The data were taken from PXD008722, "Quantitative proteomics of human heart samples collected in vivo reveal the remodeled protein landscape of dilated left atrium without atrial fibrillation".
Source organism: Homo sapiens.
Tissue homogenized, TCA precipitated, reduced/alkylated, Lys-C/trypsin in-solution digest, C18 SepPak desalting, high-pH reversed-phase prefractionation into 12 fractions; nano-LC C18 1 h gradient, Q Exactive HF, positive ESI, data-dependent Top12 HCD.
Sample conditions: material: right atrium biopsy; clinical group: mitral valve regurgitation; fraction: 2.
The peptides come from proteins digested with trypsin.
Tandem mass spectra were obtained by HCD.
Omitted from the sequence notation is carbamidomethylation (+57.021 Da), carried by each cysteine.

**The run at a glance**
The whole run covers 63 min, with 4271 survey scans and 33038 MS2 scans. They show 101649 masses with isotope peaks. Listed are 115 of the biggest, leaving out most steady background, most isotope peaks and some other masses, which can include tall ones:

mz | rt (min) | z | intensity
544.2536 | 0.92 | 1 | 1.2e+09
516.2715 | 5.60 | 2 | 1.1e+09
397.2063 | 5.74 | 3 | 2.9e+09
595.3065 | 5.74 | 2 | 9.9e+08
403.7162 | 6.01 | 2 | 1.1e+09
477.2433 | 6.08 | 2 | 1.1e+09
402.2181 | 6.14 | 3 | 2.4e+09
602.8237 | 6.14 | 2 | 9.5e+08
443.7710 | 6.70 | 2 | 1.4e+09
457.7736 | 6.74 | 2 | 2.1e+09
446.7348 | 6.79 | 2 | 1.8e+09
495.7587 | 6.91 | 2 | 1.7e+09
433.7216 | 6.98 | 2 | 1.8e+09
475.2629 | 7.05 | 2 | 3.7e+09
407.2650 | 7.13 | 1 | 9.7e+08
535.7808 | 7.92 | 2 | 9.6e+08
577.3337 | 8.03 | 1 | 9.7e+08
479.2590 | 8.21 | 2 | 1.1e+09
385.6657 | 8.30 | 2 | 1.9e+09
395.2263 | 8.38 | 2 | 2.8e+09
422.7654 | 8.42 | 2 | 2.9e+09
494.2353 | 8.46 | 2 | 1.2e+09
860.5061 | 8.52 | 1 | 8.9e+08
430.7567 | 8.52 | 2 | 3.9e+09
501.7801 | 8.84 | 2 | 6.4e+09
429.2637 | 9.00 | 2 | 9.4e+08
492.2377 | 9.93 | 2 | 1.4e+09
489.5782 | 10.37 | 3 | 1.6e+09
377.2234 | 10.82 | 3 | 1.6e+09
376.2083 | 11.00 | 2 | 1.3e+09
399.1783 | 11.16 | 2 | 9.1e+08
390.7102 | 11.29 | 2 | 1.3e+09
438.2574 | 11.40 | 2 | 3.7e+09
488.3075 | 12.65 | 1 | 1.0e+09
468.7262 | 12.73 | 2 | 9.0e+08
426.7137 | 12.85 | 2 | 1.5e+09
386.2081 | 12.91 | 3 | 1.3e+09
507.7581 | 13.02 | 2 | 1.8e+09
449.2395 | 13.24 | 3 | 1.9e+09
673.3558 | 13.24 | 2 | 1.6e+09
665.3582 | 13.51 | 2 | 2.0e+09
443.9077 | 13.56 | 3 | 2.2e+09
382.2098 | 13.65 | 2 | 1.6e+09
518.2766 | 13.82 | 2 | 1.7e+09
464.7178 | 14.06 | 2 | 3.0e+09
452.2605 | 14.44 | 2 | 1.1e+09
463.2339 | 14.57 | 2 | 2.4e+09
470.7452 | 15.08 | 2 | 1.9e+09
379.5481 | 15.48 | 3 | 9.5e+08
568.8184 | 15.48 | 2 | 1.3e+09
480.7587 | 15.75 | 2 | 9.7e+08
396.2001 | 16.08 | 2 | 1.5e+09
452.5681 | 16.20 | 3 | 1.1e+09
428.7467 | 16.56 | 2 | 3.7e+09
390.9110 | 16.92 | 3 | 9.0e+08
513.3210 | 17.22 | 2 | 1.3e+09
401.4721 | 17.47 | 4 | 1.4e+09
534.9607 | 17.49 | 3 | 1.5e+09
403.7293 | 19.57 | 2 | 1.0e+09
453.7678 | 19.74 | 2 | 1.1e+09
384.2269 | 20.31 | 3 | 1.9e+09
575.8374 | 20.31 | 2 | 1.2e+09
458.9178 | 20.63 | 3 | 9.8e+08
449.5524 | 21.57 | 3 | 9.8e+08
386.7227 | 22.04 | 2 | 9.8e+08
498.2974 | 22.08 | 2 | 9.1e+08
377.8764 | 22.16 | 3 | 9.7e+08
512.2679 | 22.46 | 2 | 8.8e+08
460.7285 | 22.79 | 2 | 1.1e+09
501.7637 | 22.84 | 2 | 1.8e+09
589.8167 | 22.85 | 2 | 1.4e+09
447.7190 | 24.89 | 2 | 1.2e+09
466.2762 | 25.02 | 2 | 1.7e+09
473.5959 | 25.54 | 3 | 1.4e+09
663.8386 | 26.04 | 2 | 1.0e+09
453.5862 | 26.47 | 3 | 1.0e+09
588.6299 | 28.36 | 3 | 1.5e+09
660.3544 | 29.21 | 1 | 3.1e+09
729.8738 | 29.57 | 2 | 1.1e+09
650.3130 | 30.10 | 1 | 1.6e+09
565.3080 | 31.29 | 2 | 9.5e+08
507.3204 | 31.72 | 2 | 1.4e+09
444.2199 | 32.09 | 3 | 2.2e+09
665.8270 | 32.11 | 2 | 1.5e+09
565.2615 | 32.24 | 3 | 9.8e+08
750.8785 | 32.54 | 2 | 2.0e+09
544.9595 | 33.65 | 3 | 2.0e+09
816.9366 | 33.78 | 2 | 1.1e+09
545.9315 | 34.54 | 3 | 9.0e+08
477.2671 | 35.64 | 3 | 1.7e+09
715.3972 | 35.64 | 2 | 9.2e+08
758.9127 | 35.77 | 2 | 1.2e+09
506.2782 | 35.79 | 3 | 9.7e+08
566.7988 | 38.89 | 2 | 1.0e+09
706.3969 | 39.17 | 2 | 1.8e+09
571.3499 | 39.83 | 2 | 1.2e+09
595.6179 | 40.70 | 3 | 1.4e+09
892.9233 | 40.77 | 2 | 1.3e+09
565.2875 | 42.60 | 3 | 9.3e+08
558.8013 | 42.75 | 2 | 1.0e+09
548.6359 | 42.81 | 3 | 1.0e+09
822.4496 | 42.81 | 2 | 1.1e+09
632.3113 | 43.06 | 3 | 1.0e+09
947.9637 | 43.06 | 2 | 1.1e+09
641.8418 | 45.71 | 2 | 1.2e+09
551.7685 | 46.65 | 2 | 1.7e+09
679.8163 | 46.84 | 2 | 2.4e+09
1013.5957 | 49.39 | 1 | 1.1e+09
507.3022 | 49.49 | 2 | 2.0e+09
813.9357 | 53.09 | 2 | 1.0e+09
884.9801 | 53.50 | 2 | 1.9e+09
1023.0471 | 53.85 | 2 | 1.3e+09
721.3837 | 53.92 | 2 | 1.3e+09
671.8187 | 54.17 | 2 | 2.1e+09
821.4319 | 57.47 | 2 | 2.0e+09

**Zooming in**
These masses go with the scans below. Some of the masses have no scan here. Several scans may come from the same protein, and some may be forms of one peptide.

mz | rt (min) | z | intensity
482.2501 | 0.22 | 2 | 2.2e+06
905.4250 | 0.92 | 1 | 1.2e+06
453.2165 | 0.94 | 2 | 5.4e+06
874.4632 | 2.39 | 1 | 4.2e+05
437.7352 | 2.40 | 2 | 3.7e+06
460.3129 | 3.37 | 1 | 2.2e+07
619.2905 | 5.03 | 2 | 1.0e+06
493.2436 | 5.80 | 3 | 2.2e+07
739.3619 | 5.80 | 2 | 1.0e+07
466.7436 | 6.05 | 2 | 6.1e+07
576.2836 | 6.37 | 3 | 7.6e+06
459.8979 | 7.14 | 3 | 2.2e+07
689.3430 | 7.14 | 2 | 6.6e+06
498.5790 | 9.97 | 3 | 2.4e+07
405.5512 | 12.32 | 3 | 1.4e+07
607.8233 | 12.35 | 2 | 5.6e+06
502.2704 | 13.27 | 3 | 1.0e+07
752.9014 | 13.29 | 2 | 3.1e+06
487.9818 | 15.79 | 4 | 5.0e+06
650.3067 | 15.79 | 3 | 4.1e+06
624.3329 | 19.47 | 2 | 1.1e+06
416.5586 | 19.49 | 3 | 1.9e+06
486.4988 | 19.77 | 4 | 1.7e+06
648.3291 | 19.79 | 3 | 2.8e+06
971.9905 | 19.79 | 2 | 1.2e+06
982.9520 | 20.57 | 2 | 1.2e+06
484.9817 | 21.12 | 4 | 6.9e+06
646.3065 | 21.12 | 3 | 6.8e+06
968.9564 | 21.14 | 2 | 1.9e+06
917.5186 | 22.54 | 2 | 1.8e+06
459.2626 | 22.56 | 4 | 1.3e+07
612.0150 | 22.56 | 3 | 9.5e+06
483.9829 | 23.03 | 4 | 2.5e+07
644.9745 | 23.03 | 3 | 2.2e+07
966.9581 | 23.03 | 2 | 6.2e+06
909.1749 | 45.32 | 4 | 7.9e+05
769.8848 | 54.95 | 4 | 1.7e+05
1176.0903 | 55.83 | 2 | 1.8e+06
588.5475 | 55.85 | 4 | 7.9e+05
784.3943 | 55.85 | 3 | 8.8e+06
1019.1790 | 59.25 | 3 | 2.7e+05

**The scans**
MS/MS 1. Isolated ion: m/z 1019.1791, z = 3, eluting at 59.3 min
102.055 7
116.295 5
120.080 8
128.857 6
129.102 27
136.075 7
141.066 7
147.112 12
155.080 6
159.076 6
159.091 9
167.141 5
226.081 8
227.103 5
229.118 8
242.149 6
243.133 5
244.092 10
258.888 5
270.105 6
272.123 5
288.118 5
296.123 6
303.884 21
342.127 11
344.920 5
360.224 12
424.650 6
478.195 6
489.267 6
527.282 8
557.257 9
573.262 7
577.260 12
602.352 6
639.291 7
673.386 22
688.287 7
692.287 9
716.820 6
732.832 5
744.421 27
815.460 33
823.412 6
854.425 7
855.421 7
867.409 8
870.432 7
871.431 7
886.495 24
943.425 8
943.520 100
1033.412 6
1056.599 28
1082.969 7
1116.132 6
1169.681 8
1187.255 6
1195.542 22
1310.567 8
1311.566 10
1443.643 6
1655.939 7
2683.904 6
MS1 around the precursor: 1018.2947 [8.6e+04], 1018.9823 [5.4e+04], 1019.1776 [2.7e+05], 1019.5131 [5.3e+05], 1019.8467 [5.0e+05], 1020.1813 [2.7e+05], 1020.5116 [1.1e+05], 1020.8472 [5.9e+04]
Best match: GTEW(kyn)VDPEDPTVIAENELLGAAAAIEAAAK (90%)
Peak assignments:
- 102.055: imm E
- 129.102: y1-H2O
- 141.066: b2-H2O
- 147.112: y1
- 159.076: b2
- 159.091: imm W
- 226.081: internal-EN-H2O
- 227.103: internal-PE
- 242.149: internal-LGA
- 243.133: internal-EL
- 244.092: internal-EN
- 270.105: b3-H2O
- 272.123: internal-EAA
- 288.118: b3
- 342.127: internal-DPE
- 360.224: y4
- 478.195: b4
- 489.267: y5
- 577.260: b5
- 602.352: y6
- 673.386: y7
- 692.287: b6
- 744.421: y8
- 815.460: y9
- 886.495: y10
- 943.520: y11
- 1033.412: b9
- 1056.599: y12
- 1169.681: y13
- 1443.643: b13

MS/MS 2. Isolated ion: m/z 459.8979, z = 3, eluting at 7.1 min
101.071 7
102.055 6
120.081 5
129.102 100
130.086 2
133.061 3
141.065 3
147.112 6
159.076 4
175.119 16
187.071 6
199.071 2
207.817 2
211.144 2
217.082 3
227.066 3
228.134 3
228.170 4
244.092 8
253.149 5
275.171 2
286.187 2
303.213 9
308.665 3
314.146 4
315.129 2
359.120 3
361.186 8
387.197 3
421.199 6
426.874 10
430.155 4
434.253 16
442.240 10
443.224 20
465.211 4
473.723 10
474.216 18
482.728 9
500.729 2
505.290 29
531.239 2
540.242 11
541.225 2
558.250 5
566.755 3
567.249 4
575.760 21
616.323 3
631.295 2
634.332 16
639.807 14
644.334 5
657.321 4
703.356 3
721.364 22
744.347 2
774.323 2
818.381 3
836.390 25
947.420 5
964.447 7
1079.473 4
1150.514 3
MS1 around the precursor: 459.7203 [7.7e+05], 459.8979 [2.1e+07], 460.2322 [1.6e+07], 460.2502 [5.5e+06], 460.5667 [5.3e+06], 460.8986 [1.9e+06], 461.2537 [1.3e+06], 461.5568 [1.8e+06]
Best match: VKADQDSEAMKR (99%)
Peak assignments:
- 101.071: imm Q
- 102.055: imm E
- 159.076: internal-AD-CO
- 175.119: y1
- 187.071: internal-AD
- 199.071: internal-SE-H2O
- 211.144: b2-NH3
- 217.082: internal-SE
- 228.170: b2
- 244.092: internal-DQ
- 253.149: y4++
- 286.187: y2-NH3
- 303.213: y2
- 308.665: y5-H2O++
- 315.129: internal-ADQ
- 359.120: internal-DQD
- 361.186: y6++
- 426.874: y11+++
- 430.155: internal-ADQD
- 434.253: y3
- 443.224: internal-KADQ
- 473.723: y8-H2O++
- 474.216: y8-NH3++
- 482.728: y8++
- 505.290: y4
- 531.239: y9-H2O++
- 540.242: y9++
- 566.755: y10-H2O++
- 567.249: y10-NH3++
- 575.760: y10++
- 616.323: y5-H2O
- 631.295: y11-NH3++
- 634.332: y5
- 639.807: y11++
- 657.321: b6
- 703.356: y6-H2O
- 721.364: y6
- 744.347: b7
- 818.381: y7-H2O
- 836.390: y7
- 947.420: y8-NH3
- 964.447: y8
- 1079.473: y9
- 1150.514: y10

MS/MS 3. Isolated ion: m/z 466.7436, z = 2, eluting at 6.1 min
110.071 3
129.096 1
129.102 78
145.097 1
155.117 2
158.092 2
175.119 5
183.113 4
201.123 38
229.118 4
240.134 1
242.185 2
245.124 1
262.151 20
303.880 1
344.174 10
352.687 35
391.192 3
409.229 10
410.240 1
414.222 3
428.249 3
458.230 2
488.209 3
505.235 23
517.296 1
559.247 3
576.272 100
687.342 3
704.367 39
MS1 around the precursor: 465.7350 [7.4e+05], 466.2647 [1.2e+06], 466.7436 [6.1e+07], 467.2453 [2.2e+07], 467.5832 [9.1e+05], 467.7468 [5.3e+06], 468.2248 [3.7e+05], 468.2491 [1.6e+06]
Best match: DLKANESR (99%)
Peak assignments:
- 158.092: y1-NH3
- 175.119: y1
- 201.123: a2
- 229.118: b2
- 242.185: internal-LK
- 245.124: y2-NH3
- 262.151: y2
- 344.174: y6-NH3++
- 352.687: y6++
- 391.192: y3
- 409.229: y7++
- 410.240: b4-H2O
- 428.249: b4
- 458.230: precursor-NH3++
- 488.209: y4-NH3
- 505.235: y4
- 559.247: y5-NH3
- 576.272: y5
- 687.342: y6-NH3
- 704.367: y6

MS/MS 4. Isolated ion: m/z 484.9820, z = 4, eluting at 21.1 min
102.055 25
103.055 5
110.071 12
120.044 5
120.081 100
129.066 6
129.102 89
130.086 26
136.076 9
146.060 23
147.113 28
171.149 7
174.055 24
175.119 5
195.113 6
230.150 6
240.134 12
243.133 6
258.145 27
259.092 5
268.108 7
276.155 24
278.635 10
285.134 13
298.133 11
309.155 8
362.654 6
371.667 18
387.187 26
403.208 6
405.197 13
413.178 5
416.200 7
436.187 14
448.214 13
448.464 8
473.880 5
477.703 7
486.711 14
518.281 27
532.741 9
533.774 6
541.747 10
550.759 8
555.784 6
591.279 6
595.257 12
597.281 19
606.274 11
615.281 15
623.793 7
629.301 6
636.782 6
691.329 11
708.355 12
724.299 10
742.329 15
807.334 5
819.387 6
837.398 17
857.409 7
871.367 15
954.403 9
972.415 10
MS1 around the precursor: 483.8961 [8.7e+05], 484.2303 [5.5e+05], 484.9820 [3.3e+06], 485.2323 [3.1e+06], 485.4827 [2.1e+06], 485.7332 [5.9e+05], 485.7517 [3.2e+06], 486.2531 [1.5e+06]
Best match: FHRDADETKEW(kyn)IEEK (90%)
Peak assignments:
- 102.055: imm E
- 110.071: imm H
- 120.081: imm F
- 129.102: y1-H2O
- 130.086: y1-NH3
- 147.113: y1
- 230.150: internal-TK
- 243.133: internal-IE
- 258.145: y2-H2O
- 259.092: internal-EE
- 276.155: y2
- 278.635: b4++
- 285.134: b2
- 371.667: b6++
- 387.187: y3-H2O
- 405.197: y3
- 436.187: b7++
- 448.214: y14++++
- 448.464: y14++++ iso1
- 473.880: b11+++
- 477.703: b8-H2O++
- 486.711: b8++
- 518.281: y4
- 533.774: y8++
- 550.759: b9++
- 597.281: y14+++
- 606.274: b10-H2O++
- 615.281: b10++
- 691.329: y11++
- 708.355: y5
- 742.329: b6
- 819.387: y6-H2O
- 837.398: y6
- 871.367: b7
- 954.403: b8-H2O
- 972.415: b8

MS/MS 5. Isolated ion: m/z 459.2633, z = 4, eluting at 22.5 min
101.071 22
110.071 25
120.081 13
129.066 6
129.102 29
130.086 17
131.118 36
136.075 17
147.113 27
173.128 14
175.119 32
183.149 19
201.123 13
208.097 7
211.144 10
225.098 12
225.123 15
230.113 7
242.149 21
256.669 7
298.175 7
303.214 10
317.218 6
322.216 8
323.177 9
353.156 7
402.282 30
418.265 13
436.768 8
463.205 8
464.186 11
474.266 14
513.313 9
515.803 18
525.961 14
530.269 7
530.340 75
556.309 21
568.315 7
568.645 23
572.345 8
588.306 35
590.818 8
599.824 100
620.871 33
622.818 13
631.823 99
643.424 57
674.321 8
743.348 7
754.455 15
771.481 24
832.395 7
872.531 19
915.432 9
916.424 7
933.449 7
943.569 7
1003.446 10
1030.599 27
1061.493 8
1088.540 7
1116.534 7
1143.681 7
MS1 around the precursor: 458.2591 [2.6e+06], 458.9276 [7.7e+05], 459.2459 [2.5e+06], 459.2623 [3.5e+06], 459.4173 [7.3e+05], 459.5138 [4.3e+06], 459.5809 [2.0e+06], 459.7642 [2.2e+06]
Best match: LQQSHPLSATQIQVKR (99%)
Peak assignments:
- 101.071: imm Q
- 110.071: imm H
- 175.119: y1
- 225.123: b2-NH3
- 242.149: b2
- 298.175: internal-PLS
- 303.214: y2
- 322.216: y5++
- 353.156: internal-QSH
- 402.282: y3
- 436.768: y7++
- 513.313: y4-NH3
- 515.803: y9++
- 530.340: y4
- 572.345: y10++
- 620.871: y11++
- 643.424: y5
- 674.321: b6-NH3
- 754.455: y6-NH3
- 771.481: y6
- 872.531: y7
- 943.569: y8
- 1030.599: y9
- 1143.681: y10

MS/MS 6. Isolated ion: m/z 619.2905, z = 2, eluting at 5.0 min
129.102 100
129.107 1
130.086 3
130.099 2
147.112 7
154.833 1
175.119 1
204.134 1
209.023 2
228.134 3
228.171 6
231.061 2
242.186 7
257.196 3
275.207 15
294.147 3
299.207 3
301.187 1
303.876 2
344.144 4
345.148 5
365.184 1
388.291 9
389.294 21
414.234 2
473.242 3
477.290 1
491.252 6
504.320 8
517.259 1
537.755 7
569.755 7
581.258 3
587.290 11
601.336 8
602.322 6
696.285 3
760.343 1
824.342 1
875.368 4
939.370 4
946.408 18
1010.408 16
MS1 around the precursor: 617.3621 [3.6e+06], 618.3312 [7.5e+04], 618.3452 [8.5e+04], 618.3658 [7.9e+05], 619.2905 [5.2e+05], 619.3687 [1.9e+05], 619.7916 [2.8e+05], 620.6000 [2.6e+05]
Compared with scan 2, the neutral mass is about 140.11 Da lighter. Recurring here: scan 2's b2. Moved by the same mass: that scan's y3 to 294.147 (y2 here), y4 to 365.184 (y3 here), y6 to 581.258 (y5 here), y7 to 696.285 (y6 here), y8 to 824.342 (y7 here).
Best match: VKADQDSEAM(ox)K (99%)
Peak assignments:
- 129.102: y1-H2O
- 130.086: y1-NH3
- 147.112: y1
- 228.171: b2
- 294.147: y2
- 299.207: b3
- 301.187: y3-CH4SO
- 365.184: y3
- 414.234: b4
- 517.259: y5-CH4SO
- 537.755: y10-CH4SO++
- 569.755: y10++
- 581.258: y5
- 587.290: precursor-CH4SO++
- 696.285: y6
- 760.343: y7-CH4SO
- 824.342: y7
- 875.368: y8-CH4SO
- 939.370: y8
- 946.408: y9-CH4SO
- 1010.408: y9

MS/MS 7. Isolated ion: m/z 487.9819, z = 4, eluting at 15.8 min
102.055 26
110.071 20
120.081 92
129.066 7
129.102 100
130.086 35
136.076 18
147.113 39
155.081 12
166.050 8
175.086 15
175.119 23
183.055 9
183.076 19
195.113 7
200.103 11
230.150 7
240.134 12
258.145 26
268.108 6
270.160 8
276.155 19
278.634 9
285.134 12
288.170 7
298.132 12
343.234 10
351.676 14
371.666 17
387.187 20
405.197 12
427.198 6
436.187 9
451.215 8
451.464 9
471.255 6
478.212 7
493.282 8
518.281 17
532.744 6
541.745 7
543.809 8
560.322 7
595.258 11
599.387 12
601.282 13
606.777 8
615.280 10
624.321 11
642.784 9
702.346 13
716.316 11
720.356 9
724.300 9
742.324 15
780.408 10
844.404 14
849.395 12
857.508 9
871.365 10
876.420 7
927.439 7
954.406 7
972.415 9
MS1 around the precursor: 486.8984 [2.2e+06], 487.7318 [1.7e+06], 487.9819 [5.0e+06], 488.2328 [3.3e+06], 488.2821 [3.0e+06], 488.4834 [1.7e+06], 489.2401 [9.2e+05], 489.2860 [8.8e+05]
Relative to scan 4, this peptide measures about 12.00 Da heavier. Shared peaks include that scan's b7, b7++, b8, b10++, y1, y2, y3 and y4. Moved by the same mass, divided by the ion's charge: scan 4's y5 to 720.356, y6 to 849.395, y14+++ to 601.282, y14++++ to 451.215.
Best match: FHRDADETKEW(ox)IEEK (90%)
Peak assignments:
- 102.055: imm E
- 110.071: imm H
- 120.081: imm F
- 129.102: y1-H2O
- 130.086: y1-NH3
- 147.113: y1
- 230.150: internal-TK
- 258.145: y2-H2O
- 276.155: y2
- 278.634: b4++
- 285.134: b2
- 351.676: y5-H2O++
- 371.666: b6++
- 387.187: y3-H2O
- 405.197: y3
- 436.187: b7++
- 451.215: y14++++
- 451.464: y14++++ iso1
- 518.281: y4
- 601.282: y14+++
- 615.280: b10++
- 702.346: y5-H2O
- 716.316: b11++
- 720.356: y5
- 742.324: b6
- 849.395: y6
- 871.365: b7
- 954.406: b8-H2O
- 972.415: b8

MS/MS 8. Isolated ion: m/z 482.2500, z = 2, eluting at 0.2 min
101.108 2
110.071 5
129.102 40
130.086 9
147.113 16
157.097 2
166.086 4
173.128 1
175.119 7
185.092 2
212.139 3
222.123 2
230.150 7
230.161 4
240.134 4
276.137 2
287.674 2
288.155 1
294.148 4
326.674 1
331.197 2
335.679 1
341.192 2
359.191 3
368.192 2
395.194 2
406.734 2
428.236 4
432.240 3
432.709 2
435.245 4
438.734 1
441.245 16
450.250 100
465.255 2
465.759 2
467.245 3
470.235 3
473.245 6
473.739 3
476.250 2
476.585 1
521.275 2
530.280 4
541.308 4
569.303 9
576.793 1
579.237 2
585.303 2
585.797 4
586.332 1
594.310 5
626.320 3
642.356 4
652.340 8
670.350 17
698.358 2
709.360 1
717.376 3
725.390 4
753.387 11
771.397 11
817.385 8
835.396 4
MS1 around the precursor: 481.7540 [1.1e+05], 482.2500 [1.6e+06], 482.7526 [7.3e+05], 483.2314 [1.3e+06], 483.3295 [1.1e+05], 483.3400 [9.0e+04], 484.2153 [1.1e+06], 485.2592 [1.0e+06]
Best match: SPREVTM(ox)K (99%)
Peak assignments:
- 101.108: imm K
- 129.102: y1-H2O
- 130.086: y1-NH3
- 147.113: y1
- 157.097: a2
- 185.092: b2
- 230.150: y2-CH4SO
- 276.137: y2-H2O
- 294.148: y2
- 326.674: b6-H2O++
- 331.197: y3-CH4SO
- 335.679: b6++
- 341.192: b3
- 395.194: y3
- 406.734: y7-CH4SO++
- 438.734: y7++
- 450.250: precursor-CH4SO++
- 470.235: b4
- 473.245: precursor-H2O++
- 473.739: precursor-NH3++
- 476.250: y4-H2O
- 541.308: a5
- 569.303: b5
- 642.356: a6
- 652.340: b6-H2O
- 670.350: b6
- 753.387: b7-CH4SO
- 817.385: b7

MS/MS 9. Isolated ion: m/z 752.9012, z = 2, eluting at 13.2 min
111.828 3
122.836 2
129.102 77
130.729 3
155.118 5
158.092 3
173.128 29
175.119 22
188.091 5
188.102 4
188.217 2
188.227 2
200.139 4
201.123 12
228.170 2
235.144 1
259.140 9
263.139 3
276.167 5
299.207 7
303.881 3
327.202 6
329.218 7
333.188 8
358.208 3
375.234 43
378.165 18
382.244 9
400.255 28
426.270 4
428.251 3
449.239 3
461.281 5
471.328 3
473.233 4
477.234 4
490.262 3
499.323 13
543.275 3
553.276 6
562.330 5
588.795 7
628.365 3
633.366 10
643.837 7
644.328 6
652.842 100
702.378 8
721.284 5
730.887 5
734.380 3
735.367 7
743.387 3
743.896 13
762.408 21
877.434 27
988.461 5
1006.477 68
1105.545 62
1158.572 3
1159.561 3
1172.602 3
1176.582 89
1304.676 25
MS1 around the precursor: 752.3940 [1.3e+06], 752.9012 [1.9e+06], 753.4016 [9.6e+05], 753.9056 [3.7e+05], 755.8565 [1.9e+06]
Best match: TVKAVEDEATKGTR (99%)
Peak assignments:
- 158.092: y1-NH3
- 173.128: a2
- 175.119: y1
- 200.139: internal-KA
- 201.123: b2
- 228.170: internal-VK
- 259.140: y2-NH3
- 276.167: y2
- 299.207: internal-VKA
- 329.218: b3
- 333.188: y3
- 358.208: internal-ATKG
- 382.244: b4-H2O
- 400.255: b4
- 428.251: internal-KAVE
- 461.281: y4
- 471.328: a5
- 499.323: b5
- 553.276: y10++
- 562.330: y5
- 588.795: y11++
- 628.365: b6
- 633.366: y6
- 643.837: y12-H2O++
- 644.328: y12-NH3++
- 652.842: y12++
- 702.378: y13++
- 743.387: b7
- 743.896: precursor-H2O++
- 762.408: y7
- 877.434: y8
- 988.461: y9-H2O
- 1006.477: y9
- 1105.545: y10
- 1158.572: y11-H2O
- 1159.561: y11-NH3
- 1172.602: b11
- 1176.582: y11
- 1304.676: y12

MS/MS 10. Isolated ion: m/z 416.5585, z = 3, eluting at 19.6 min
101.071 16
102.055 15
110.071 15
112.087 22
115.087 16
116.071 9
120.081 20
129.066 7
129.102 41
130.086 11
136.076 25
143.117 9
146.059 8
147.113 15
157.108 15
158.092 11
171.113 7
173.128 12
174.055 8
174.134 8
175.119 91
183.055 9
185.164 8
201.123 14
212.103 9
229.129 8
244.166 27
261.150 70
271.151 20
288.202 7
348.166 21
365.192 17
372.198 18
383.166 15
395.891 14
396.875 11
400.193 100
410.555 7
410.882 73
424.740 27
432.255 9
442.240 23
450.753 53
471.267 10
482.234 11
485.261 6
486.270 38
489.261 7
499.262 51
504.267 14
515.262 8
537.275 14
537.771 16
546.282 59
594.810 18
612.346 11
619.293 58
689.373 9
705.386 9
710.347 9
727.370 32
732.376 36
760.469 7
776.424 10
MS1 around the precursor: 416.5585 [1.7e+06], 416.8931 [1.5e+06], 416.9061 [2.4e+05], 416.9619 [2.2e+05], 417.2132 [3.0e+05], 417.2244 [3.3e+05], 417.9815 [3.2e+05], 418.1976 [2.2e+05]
Best match: RNEVLDRW(kyn)R (90%)
Peak assignments:
- 102.055: imm E
- 112.087: imm R-NH3
- 157.108: y1-H2O
- 158.092: y1-NH3
- 175.119: y1
- 261.150: y3++
- 271.151: b2
- 348.166: y2-NH3
- 365.192: y2
- 372.198: a3
- 383.166: b3-NH3
- 400.193: b3
- 410.555: precursor-H2O+++
- 410.882: precursor-NH3+++
- 424.740: y6++
- 442.240: b7++
- 471.267: a4
- 482.234: b4-NH3
- 489.261: y7++
- 499.262: b4
- 504.267: y3-NH3
- 537.275: b8++
- 537.771: y8-NH3++
- 546.282: y8++
- 612.346: b5
- 619.293: y4-NH3
- 710.347: b6-NH3
- 727.370: b6
- 732.376: y5-NH3

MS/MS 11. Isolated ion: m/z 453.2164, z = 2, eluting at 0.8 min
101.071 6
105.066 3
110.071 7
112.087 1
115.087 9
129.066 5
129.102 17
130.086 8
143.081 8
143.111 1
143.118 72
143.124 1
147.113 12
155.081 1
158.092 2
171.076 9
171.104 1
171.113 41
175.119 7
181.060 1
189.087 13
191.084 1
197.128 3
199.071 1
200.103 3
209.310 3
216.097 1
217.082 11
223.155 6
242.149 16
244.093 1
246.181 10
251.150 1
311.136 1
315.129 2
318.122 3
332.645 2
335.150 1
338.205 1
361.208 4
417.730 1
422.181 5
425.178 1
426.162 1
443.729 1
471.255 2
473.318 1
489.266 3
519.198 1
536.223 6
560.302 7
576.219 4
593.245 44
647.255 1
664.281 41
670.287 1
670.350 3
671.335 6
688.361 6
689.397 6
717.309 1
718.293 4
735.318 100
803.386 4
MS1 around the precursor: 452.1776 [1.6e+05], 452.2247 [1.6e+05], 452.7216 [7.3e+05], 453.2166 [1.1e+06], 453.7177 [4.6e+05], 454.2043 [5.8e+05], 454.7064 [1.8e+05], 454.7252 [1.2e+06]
Best match: AVAAGNSCR (99%)
Peak assignments:
- 101.071: internal-AG-CO
- 112.087: imm R-NH3
- 115.087: internal-AA-CO
- 129.066: internal-AG
- 143.081: internal-AA
- 143.118: a2
- 158.092: y1-NH3
- 171.113: b2
- 175.119: y1
- 200.103: internal-AAG
- 242.149: b3
- 318.122: y2-NH3
- 332.645: y6++
- 335.150: y2
- 422.181: y3
- 519.198: y4-NH3
- 536.223: y4
- 576.219: y5-NH3
- 593.245: y5
- 647.255: y6-NH3
- 664.281: y6
- 717.309: y7-H2O
- 718.293: y7-NH3
- 735.318: y7

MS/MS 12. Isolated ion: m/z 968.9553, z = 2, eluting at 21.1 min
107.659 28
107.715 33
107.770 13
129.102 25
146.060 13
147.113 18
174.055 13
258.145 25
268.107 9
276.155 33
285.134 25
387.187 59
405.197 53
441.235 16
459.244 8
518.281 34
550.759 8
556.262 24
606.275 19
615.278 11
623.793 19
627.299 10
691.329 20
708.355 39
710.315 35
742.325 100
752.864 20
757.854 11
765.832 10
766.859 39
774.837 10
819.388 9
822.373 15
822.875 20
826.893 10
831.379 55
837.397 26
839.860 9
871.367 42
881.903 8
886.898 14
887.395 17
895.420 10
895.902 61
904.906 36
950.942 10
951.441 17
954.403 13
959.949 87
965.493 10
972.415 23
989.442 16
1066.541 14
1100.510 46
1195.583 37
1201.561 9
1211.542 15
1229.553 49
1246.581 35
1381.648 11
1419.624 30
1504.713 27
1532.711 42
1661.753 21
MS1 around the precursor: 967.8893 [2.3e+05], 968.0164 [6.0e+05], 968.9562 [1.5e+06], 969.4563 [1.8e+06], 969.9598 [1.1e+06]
The same neutral mass as scan 4, in a different charge state and at about the same time. The peaks in common include scan 4's b10++, y1, y2, y3, y4, y5, y6 and y11++.
Best match: FHRDADETKEW(kyn)IEEK (90%)
Peak assignments:
- 129.102: y1-H2O
- 147.113: y1
- 258.145: y2-H2O
- 276.155: y2
- 285.134: b2
- 387.187: y3-H2O
- 405.197: y3
- 441.235: b3
- 518.281: y4
- 550.759: b9++
- 556.262: b4
- 606.275: b10-H2O++
- 615.278: b10++
- 627.299: b5
- 691.329: y11++
- 708.355: y5
- 710.315: b11++
- 742.325: b6
- 757.854: b12-H2O++
- 766.859: b12++
- 819.388: y6-H2O
- 822.373: b13-H2O++
- 822.875: b13-NH3++
- 826.893: y13++
- 831.379: b13++
- 837.397: y6
- 871.367: b7
- 886.898: b14-H2O++
- 887.395: b14-NH3++
- 895.420: y14++
- 895.902: b14++
- 954.403: b8-H2O
- 959.949: precursor-H2O++
- 965.493: y7
- 972.415: b8
- 1066.541: y8
- 1100.510: b9
- 1195.583: y9
- 1201.561: a10
- 1211.542: b10-H2O
- 1229.553: b10
- 1381.648: y11
- 1419.624: b11
- 1504.713: a12
- 1532.711: b12
- 1661.753: b13

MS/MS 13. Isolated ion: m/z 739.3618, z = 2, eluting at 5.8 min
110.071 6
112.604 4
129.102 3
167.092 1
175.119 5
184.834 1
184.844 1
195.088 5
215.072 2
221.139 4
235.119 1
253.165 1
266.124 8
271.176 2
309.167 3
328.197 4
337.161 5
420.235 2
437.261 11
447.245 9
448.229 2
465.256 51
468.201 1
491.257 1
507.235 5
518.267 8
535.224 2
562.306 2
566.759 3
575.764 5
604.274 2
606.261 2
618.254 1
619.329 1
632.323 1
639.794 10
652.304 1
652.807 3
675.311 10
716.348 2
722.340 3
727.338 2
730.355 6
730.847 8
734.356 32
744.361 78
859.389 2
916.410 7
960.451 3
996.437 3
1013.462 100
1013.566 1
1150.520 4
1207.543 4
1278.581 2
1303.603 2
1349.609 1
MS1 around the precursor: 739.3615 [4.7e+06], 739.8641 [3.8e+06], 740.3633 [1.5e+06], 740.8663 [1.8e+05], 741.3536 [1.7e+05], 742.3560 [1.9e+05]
Best match: KAAGHPGDPESQQR (99%)
Peak assignments:
- 110.071: imm H
- 167.092: internal-GH-CO
- 175.119: y1
- 195.088: internal-GH
- 235.119: internal-HP
- 253.165: b3-H2O
- 266.124: internal-AGH
- 271.176: b3
- 328.197: b4
- 337.161: internal-AAGH
- 437.261: a5
- 447.245: b5-H2O
- 448.229: b5-NH3
- 465.256: b5
- 507.235: y9++
- 518.267: y4
- 562.306: b6
- 566.759: y10-H2O++
- 575.764: y10++
- 604.274: y11++
- 619.329: b7
- 639.794: y12++
- 652.304: b13++
- 675.311: y13++
- 716.348: b8-H2O
- 727.338: y6-NH3
- 730.355: precursor-H2O++
- 730.847: precursor-NH3++
- 734.356: b8
- 744.361: y6
- 859.389: y7
- 916.410: y8
- 960.451: b10
- 996.437: y9-NH3
- 1013.462: y9
- 1150.520: y10
- 1207.543: y11
- 1278.581: y12
- 1303.603: b13
- 1349.609: y13

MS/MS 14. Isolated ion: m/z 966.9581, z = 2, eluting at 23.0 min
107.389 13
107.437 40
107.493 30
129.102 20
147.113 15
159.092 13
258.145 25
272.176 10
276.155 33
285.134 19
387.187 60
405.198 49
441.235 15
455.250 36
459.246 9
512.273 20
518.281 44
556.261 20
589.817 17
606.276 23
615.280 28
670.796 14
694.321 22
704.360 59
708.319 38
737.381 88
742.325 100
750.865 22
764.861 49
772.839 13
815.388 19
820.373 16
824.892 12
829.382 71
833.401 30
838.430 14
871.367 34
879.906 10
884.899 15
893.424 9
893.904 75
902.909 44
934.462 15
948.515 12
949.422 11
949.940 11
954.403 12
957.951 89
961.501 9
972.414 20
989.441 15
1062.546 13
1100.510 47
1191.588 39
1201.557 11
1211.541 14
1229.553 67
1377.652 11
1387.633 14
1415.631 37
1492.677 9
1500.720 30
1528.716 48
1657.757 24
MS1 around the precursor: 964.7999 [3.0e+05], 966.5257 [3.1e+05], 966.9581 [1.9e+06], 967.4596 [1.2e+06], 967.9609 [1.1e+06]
Relative to scan 12, this peptide measures about 3.99 Da lighter. Recurring here: scan 12's b8, b9, b10, b10++, y1, y2, y3 and y4. Shifted by that mass, divided by the ion's charge: that scan's b11 to 1415.631, b11++ to 708.319, b12 to 1528.716, b12++ to 764.861, b13 to 1657.757.
Best match: FHRDADETKEWIEEK (99%)
Peak assignments:
- 129.102: y1-H2O
- 147.113: y1
- 159.092: imm W
- 258.145: y2-H2O
- 276.155: y2
- 285.134: b2
- 387.187: y3-H2O
- 405.198: y3
- 441.235: b3
- 518.281: y4
- 556.261: b4
- 606.276: b10-H2O++
- 615.280: b10++
- 704.360: y5
- 708.319: b11++
- 742.325: b6
- 764.861: b12++
- 815.388: y6-H2O
- 820.373: b13-H2O++
- 824.892: y13++
- 829.382: b13++
- 833.401: y6
- 871.367: b7
- 884.899: b14-H2O++
- 893.424: y14++
- 893.904: b14++
- 954.403: b8-H2O
- 957.951: precursor-H2O++
- 961.501: y7
- 972.414: b8
- 1062.546: y8
- 1100.510: b9
- 1191.588: y9
- 1201.557: a10
- 1211.541: b10-H2O
- 1229.553: b10
- 1377.652: y11
- 1387.633: a11
- 1415.631: b11
- 1492.677: y12
- 1500.720: a12
- 1528.716: b12
- 1657.757: b13

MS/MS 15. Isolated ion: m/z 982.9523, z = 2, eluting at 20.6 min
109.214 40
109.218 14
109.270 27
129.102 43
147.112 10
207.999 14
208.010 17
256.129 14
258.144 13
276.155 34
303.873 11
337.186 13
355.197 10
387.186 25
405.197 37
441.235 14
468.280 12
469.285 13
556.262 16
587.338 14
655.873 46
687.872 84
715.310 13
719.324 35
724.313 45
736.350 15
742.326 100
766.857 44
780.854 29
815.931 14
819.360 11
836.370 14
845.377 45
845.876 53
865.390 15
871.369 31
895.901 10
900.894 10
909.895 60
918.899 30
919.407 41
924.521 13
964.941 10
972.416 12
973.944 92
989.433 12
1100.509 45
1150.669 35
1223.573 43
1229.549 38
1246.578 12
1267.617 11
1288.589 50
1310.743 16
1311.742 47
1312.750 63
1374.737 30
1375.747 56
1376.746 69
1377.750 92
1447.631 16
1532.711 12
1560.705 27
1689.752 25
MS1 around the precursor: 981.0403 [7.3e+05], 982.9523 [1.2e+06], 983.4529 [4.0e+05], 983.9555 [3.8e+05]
Against scan 14, this peptide measures about 31.99 Da heavier. Recurring here: scan 14's b6, b7, b8, b9, b10, y1, y2 and y3. Moved by the same mass, divided by the ion's charge: scan 14's b11 to 1447.631, b11++ to 724.313, b12 to 1560.705, b12++ to 780.854, b13 to 1689.752.
Best match: FHRDADETKEW(diox)IEEK (90%)
Peak assignments:
- 129.102: y1-H2O
- 147.112: y1
- 258.144: y2-H2O
- 276.155: y2
- 387.186: y3-H2O
- 405.197: y3
- 441.235: b3
- 556.262: b4
- 715.310: b11-H2O++
- 719.324: y5-NH3
- 724.313: b11++
- 736.350: y5
- 742.326: b6
- 780.854: b12++
- 836.370: b13-H2O++
- 845.377: b13++
- 845.876: b13++ iso1
- 865.390: y6
- 871.369: b7
- 900.894: b14-H2O++
- 909.895: b14++
- 972.416: b8
- 973.944: precursor-H2O++
- 1100.509: b9
- 1223.573: y9
- 1229.549: b10
- 1447.631: b11
- 1532.711: a12
- 1560.705: b12
- 1689.752: b13

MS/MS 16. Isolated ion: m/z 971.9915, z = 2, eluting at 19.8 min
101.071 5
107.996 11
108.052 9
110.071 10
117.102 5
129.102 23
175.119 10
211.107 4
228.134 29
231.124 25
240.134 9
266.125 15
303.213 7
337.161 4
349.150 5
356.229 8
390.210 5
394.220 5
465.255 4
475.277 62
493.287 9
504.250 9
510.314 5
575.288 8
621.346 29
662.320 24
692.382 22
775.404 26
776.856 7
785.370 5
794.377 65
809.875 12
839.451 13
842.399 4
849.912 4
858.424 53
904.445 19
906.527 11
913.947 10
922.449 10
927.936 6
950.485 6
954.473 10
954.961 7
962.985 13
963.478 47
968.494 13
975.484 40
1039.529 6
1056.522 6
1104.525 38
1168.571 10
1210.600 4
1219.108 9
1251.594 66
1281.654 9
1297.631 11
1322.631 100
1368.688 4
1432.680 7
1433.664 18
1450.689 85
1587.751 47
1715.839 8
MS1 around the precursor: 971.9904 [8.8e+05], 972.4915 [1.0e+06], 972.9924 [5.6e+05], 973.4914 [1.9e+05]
Best match: VQKHQAFEAELSANQSR (99%)
Peak assignments:
- 101.071: imm Q
- 110.071: imm H
- 175.119: y1
- 211.107: b2-NH3
- 228.134: b2
- 266.125: internal-HQ
- 337.161: internal-HQA
- 356.229: b3
- 390.210: y3
- 394.220: internal-QKH
- 465.255: internal-KHQA
- 475.277: b4-H2O
- 493.287: b4
- 504.250: y4
- 575.288: y5
- 621.346: b5
- 662.320: y6
- 692.382: b6
- 775.404: y7
- 785.370: y14-H2O++
- 794.377: y14++
- 839.451: b7
- 849.912: y15-NH3++
- 858.424: y15++
- 904.445: y8
- 913.947: y16-NH3++
- 922.449: y16++
- 950.485: b8-H2O
- 962.985: precursor-H2O++
- 963.478: precursor-NH3++
- 968.494: b8
- 975.484: y9
- 1039.529: b9
- 1104.525: y10
- 1168.571: b10
- 1251.594: y11
- 1281.654: b11
- 1322.631: y12
- 1368.688: b12
- 1432.680: y13-H2O
- 1433.664: y13-NH3
- 1450.689: y13
- 1587.751: y14
- 1715.839: y15

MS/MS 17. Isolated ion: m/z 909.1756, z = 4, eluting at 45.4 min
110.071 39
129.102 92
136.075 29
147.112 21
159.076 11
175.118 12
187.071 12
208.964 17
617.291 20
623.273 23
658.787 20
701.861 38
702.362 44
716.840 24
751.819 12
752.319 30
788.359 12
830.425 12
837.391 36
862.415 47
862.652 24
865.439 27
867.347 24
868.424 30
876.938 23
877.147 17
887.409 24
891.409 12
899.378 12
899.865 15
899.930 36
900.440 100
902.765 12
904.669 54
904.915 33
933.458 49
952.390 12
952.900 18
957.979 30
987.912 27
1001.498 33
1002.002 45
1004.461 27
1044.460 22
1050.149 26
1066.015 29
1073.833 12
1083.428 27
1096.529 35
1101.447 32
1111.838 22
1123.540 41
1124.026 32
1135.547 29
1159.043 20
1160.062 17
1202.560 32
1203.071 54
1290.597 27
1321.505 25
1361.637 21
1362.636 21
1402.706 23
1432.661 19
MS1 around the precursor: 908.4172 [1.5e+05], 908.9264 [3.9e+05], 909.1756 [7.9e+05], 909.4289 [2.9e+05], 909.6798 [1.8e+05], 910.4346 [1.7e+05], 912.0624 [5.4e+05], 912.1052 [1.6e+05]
Best match: GEIDAHEDSFKSADESGQALLAAGHYASDEVREK with an M+1 precursor (99%)
Peak assignments:
- 110.071: imm H
- 129.102: y1-H2O
- 136.075: imm Y
- 147.112: y1
- 159.076: a2
- 187.071: b2
- 617.291: y10++
- 623.273: b6
- 658.787: b12++
- 716.840: y13++
- 751.819: b14++
- 752.319: b7
- 862.415: y7
- 865.439: y16++
- 867.347: b8
- 904.669: precursor-NH3++++
- 904.915: precursor-NH3++++ iso1
- 933.458: y8
- 952.390: b18++
- 952.900: b18++ iso1
- 957.979: y18++
- 987.912: b19++
- 1001.498: y19++
- 1002.002: y19++ iso1
- 1044.460: b20++
- 1066.015: y20++
- 1083.428: b10-H2O
- 1096.529: y9
- 1101.447: b10
- 1111.838: y31+++
- 1123.540: y21++
- 1159.043: y22++
- 1202.560: y23++
- 1203.071: y23++ iso1
- 1290.597: y11
- 1361.637: y12
- 1362.636: y12 iso1
- 1432.661: y13

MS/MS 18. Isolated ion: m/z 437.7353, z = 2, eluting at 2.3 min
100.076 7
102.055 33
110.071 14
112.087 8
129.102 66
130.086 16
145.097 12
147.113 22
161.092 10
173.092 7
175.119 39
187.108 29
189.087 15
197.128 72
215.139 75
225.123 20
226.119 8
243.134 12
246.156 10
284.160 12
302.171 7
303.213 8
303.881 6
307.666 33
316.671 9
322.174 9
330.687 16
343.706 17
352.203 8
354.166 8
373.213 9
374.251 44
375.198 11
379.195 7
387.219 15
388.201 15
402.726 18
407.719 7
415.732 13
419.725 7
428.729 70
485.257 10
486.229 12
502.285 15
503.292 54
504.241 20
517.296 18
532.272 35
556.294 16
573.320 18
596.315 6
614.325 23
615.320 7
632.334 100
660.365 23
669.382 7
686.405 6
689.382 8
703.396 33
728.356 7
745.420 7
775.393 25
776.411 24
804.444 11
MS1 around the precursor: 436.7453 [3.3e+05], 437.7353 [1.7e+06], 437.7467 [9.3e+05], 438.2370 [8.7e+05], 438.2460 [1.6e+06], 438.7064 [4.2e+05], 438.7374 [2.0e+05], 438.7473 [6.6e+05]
Best match: ELEEARK (99%)
Peak assignments:
- 102.055: a1
- 112.087: imm R-NH3
- 129.102: y1-H2O
- 130.086: y1-NH3
- 147.113: y1
- 215.139: a2
- 225.123: b2-H2O
- 243.134: b2
- 303.213: y2
- 307.666: y5-H2O++
- 316.671: y5++
- 354.166: b3-H2O
- 373.213: y6++
- 374.251: y3
- 428.729: precursor-H2O++
- 486.229: internal-EEAR
- 503.292: y4
- 614.325: y5-H2O
- 632.334: y5
- 728.356: b6
- 745.420: y6

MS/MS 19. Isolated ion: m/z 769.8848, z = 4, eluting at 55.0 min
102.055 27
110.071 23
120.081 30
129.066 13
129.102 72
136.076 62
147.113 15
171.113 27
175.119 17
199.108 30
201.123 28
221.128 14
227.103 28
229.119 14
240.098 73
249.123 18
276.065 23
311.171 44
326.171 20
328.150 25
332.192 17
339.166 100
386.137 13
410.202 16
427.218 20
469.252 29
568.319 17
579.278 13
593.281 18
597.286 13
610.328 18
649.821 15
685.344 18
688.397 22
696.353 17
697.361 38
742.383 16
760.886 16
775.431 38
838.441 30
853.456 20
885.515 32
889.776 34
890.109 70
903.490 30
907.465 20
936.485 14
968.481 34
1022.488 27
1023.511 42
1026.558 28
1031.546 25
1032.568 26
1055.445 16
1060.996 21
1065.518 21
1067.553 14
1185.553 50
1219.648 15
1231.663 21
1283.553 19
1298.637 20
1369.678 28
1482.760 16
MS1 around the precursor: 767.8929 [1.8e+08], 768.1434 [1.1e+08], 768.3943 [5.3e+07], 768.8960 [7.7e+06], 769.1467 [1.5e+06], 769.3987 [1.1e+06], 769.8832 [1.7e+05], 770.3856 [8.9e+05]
Best match: (pyro)-QQVAPTDDETGKELVLALYDYQEKSPR (90%)
Peak assignments:
- 102.055: imm E
- 136.076: imm Y
- 175.119: y1
- 240.098: b2
- 311.171: a3
- 339.166: b3
- 410.202: b4
- 593.281: y9++
- 649.821: y10++
- 685.344: y11++
- 889.776: y23+++
- 890.109: y23+++ iso1
- 907.465: y7
- 1022.488: y8
- 1185.553: y9
- 1298.637: y10
- 1369.678: y11
- 1482.760: y12

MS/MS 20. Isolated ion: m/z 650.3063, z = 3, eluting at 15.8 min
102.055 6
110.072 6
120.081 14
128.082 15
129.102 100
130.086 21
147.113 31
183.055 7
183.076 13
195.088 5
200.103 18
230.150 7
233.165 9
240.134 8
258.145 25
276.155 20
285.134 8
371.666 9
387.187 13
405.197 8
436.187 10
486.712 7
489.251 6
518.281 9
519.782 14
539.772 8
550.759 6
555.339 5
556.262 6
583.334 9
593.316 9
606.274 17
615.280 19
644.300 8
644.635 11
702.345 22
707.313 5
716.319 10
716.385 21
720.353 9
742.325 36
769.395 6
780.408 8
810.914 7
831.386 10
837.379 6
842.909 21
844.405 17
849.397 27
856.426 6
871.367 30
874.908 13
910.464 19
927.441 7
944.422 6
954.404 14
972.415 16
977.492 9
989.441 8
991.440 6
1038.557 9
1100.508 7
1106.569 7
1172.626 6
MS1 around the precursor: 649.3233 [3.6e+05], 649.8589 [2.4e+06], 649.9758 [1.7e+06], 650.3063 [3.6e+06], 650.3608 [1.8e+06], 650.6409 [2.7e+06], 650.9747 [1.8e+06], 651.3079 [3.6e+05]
Same neutral mass as scan 7, at another charge and at about the same time. Shared peaks include scan 7's b10++, b11++, y1, y2, y3, y4, y5 and y6.
Best match: FHRDADETKEW(ox)IEEK (90%)
Peak assignments:
- 102.055: imm E
- 110.072: imm H
- 120.081: imm F
- 129.102: y1-H2O
- 130.086: y1-NH3
- 147.113: y1
- 230.150: internal-TK
- 258.145: y2-H2O
- 276.155: y2
- 285.134: b2
- 371.666: b6++
- 387.187: y3-H2O
- 405.197: y3
- 436.187: b7++
- 486.712: b8++
- 489.251: y7++
- 518.281: y4
- 539.772: y8++
- 550.759: b9++
- 556.262: b4
- 606.274: b10-H2O++
- 615.280: b10++
- 644.300: precursor-H2O+++
- 644.635: precursor-NH3+++
- 702.345: y5-H2O
- 707.313: b11-H2O++
- 716.319: b11++
- 720.353: y5
- 742.325: b6
- 831.386: y6-H2O
- 837.379: b13++
- 849.397: y6
- 871.367: b7
- 944.422: a8
- 954.404: b8-H2O
- 972.415: b8
- 977.492: y7
- 1100.508: b9

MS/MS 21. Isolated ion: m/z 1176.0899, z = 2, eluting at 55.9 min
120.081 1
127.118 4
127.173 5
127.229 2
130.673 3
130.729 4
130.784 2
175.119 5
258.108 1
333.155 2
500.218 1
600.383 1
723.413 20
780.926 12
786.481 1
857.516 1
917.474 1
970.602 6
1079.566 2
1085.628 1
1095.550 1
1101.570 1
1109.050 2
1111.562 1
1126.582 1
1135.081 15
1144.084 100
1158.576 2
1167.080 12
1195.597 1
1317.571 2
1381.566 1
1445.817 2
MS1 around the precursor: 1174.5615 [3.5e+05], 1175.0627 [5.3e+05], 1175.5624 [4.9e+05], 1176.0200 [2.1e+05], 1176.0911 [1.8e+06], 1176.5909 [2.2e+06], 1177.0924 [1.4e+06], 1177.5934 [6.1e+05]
Best match: EQLM(ox)ASDDFGRDLASVQALLR (99%)
Peak assignments:
- 120.081: imm F
- 175.119: y1
- 258.108: b2
- 500.218: b4-H2O
- 600.383: y5
- 723.413: y13++
- 780.926: y14++
- 786.481: y7
- 857.516: y8
- 917.474: y17++
- 970.602: y9
- 1079.566: y20-CH4SO++
- 1085.628: y10
- 1111.562: y20++
- 1144.084: precursor-CH4SO++
- 1167.080: precursor-H2O++
- 1317.571: b12-CH4SO
- 1381.566: b12
- 1445.817: y13

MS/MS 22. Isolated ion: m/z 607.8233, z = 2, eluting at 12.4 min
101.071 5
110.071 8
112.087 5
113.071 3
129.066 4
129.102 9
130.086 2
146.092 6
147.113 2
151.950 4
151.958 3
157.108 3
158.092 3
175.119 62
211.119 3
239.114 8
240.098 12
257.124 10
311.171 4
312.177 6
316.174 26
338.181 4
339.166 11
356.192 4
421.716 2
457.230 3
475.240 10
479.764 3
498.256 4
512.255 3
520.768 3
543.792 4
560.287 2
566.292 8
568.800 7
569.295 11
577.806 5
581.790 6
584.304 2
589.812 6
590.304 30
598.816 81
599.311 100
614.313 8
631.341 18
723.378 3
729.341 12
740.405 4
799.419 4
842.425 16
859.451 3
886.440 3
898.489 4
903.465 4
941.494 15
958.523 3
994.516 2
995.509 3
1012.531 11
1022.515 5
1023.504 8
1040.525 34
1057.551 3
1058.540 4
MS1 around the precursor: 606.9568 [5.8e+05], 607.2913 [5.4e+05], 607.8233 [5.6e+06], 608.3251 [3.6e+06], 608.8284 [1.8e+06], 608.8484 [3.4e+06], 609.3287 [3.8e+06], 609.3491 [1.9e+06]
Best match: QQVLDRYHR (99%)
Peak assignments:
- 101.071: a1
- 110.071: imm H
- 112.087: imm R-NH3
- 157.108: y1-H2O
- 158.092: y1-NH3
- 175.119: y1
- 239.114: b2-H2O
- 240.098: b2-NH3
- 257.124: b2
- 312.177: y2
- 316.174: y4++
- 338.181: b3-H2O
- 339.166: b3-NH3
- 356.192: b3
- 421.716: y6-NH3++
- 457.230: y3-H2O
- 475.240: y3
- 479.764: y7++
- 512.255: b8-NH3++
- 520.768: b8++
- 543.792: y8++
- 566.292: b5-H2O
- 584.304: b5
- 598.816: precursor-H2O++
- 599.311: precursor-NH3++
- 614.313: y4-NH3
- 631.341: y4
- 723.378: b6-NH3
- 729.341: y5-NH3
- 740.405: b6
- 842.425: y6-NH3
- 859.451: y6
- 886.440: b7-NH3
- 903.465: b7
- 941.494: y7-NH3
- 958.523: y7
- 1012.531: a8
- 1022.515: b8-H2O
- 1023.504: b8-NH3
- 1040.525: b8

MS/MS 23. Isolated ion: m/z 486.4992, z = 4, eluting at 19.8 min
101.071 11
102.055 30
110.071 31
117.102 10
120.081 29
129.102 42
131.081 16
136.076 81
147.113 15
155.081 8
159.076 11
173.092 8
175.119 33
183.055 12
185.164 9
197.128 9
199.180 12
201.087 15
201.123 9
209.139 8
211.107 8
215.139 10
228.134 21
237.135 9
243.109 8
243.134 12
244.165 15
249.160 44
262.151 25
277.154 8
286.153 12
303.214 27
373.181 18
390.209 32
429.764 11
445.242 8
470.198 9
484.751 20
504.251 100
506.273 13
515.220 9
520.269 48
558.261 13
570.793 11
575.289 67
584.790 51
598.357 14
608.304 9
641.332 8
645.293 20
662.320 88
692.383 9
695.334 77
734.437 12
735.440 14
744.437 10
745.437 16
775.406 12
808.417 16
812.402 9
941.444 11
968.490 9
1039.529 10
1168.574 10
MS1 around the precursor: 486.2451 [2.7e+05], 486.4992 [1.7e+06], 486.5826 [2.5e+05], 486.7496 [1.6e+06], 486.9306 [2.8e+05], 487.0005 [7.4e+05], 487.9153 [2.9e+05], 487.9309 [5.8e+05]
The same neutral mass as scan 16, at another charge and at about the same time. Shared peaks include that scan's b9, b10, y1, y3, y4, y5, y6 and y7.
Best match: VQKHQAFEAELSANQSR (99%)
Peak assignments:
- 101.071: imm Q
- 102.055: imm E
- 110.071: imm H
- 120.081: imm F
- 131.081: internal-SA-CO
- 159.076: internal-SA
- 173.092: internal-EA-CO
- 175.119: y1
- 201.087: internal-EA
- 201.123: internal-LS
- 211.107: b2-NH3
- 215.139: internal-EL-CO
- 228.134: b2
- 243.109: internal-NQ
- 243.134: internal-EL
- 262.151: y2
- 373.181: y3-NH3
- 390.209: y3
- 484.751: b8++
- 504.251: y4
- 520.269: b9++
- 558.261: y5-NH3
- 575.289: y5
- 584.790: b10++
- 641.332: b11++
- 645.293: y6-NH3
- 662.320: y6
- 692.383: b6
- 775.406: y7
- 968.490: b8
- 1039.529: b9
- 1168.574: b10

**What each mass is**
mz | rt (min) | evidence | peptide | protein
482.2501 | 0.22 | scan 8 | SPREVTM(ox)K | SPTAN1 (or a close relative)
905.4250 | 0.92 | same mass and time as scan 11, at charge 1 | AVAAGNSCR | TLN1 (or a close relative)
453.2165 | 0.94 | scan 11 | AVAAGNSCR | TLN1 (or a close relative)
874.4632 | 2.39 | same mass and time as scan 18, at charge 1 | ELEEARK | TLN1 (or a close relative)
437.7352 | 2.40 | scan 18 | ELEEARK | TLN1 (or a close relative)
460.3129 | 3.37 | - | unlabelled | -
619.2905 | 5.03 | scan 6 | VKADQDSEAM(ox)K | TLN1
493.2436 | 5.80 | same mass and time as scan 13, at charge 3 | KAAGHPGDPESQQR | TLN1
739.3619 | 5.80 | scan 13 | KAAGHPGDPESQQR | TLN1
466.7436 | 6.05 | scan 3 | DLKANESR | SPTAN1
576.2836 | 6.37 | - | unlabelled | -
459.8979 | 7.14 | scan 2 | VKADQDSEAMKR | TLN1
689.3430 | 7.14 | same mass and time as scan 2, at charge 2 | VKADQDSEAMKR | TLN1
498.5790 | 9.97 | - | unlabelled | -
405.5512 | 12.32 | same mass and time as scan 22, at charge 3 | QQVLDRYHR | SPTAN1
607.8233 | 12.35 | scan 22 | QQVLDRYHR | SPTAN1
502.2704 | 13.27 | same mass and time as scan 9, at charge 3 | TVKAVEDEATKGTR | TLN1
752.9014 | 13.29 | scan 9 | TVKAVEDEATKGTR | TLN1
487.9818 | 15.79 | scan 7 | FHRDADETKEW(ox)IEEK | SPTAN1
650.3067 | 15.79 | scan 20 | FHRDADETKEW(ox)IEEK | SPTAN1
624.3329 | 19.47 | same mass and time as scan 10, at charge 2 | RNEVLDRW(kyn)R | SPTAN1
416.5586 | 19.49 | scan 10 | RNEVLDRW(kyn)R | SPTAN1
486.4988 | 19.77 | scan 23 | VQKHQAFEAELSANQSR | SPTAN1
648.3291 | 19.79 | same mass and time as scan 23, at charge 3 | VQKHQAFEAELSANQSR | SPTAN1
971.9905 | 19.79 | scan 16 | VQKHQAFEAELSANQSR | SPTAN1
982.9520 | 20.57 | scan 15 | FHRDADETKEW(diox)IEEK | SPTAN1
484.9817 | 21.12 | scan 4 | FHRDADETKEW(kyn)IEEK | SPTAN1
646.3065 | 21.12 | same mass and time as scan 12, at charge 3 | FHRDADETKEW(kyn)IEEK | SPTAN1
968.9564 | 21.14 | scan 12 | FHRDADETKEW(kyn)IEEK | SPTAN1
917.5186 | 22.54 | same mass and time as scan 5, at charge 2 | LQQSHPLSATQIQVKR | SPTAN1
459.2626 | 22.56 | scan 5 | LQQSHPLSATQIQVKR | SPTAN1
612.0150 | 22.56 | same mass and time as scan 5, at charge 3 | LQQSHPLSATQIQVKR | SPTAN1
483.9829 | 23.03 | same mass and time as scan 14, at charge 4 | FHRDADETKEWIEEK | SPTAN1
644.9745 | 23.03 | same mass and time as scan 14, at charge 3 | FHRDADETKEWIEEK | SPTAN1
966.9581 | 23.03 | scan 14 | FHRDADETKEWIEEK | SPTAN1
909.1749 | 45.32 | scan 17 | GEIDAHEDSFKSADESGQALLAAGHYASDEVREK with an M+1 precursor | SPTAN1
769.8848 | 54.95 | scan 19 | (pyro)-QQVAPTDDETGKELVLALYDYQEKSPR | SPTAN1
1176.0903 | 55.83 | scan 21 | EQLM(ox)ASDDFGRDLASVQALLR | SPTAN1
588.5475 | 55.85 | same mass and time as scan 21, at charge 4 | EQLM(ox)ASDDFGRDLASVQALLR | SPTAN1
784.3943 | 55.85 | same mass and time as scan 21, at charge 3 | EQLM(ox)ASDDFGRDLASVQALLR | SPTAN1
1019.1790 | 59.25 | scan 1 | GTEW(kyn)VDPEDPTVIAENELLGAAAAIEAAAK | TLN1

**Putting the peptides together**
- Scans 1, 2, 6, 9, 11, 13 and 18: 7 peptides of Talin-1 (TLN1, Q9Y490). These scans cover residues 1171-1184, 2131-2144, 2189-2197, 2292-2321, 2444-2455 and 2514-2520 of its 2541 residues. 2 of the peptides could also come from a close relative.
- Scans 3, 4, 5, 7, 8, 10, 12, 14, 15, 16, 17, 19, 20, 21, 22 and 23: 10 peptides of Spectrin alpha chain, non-erythrocytic 1 (SPTAN1, Q13813). These scans cover residues 20-28, 275-295, 321-336, 408-441, 611-627, 958-989, 1139-1146, 1238-1252 and 1526-1534 of its 2472 residues. 1 of the peptides could also come from a close relative.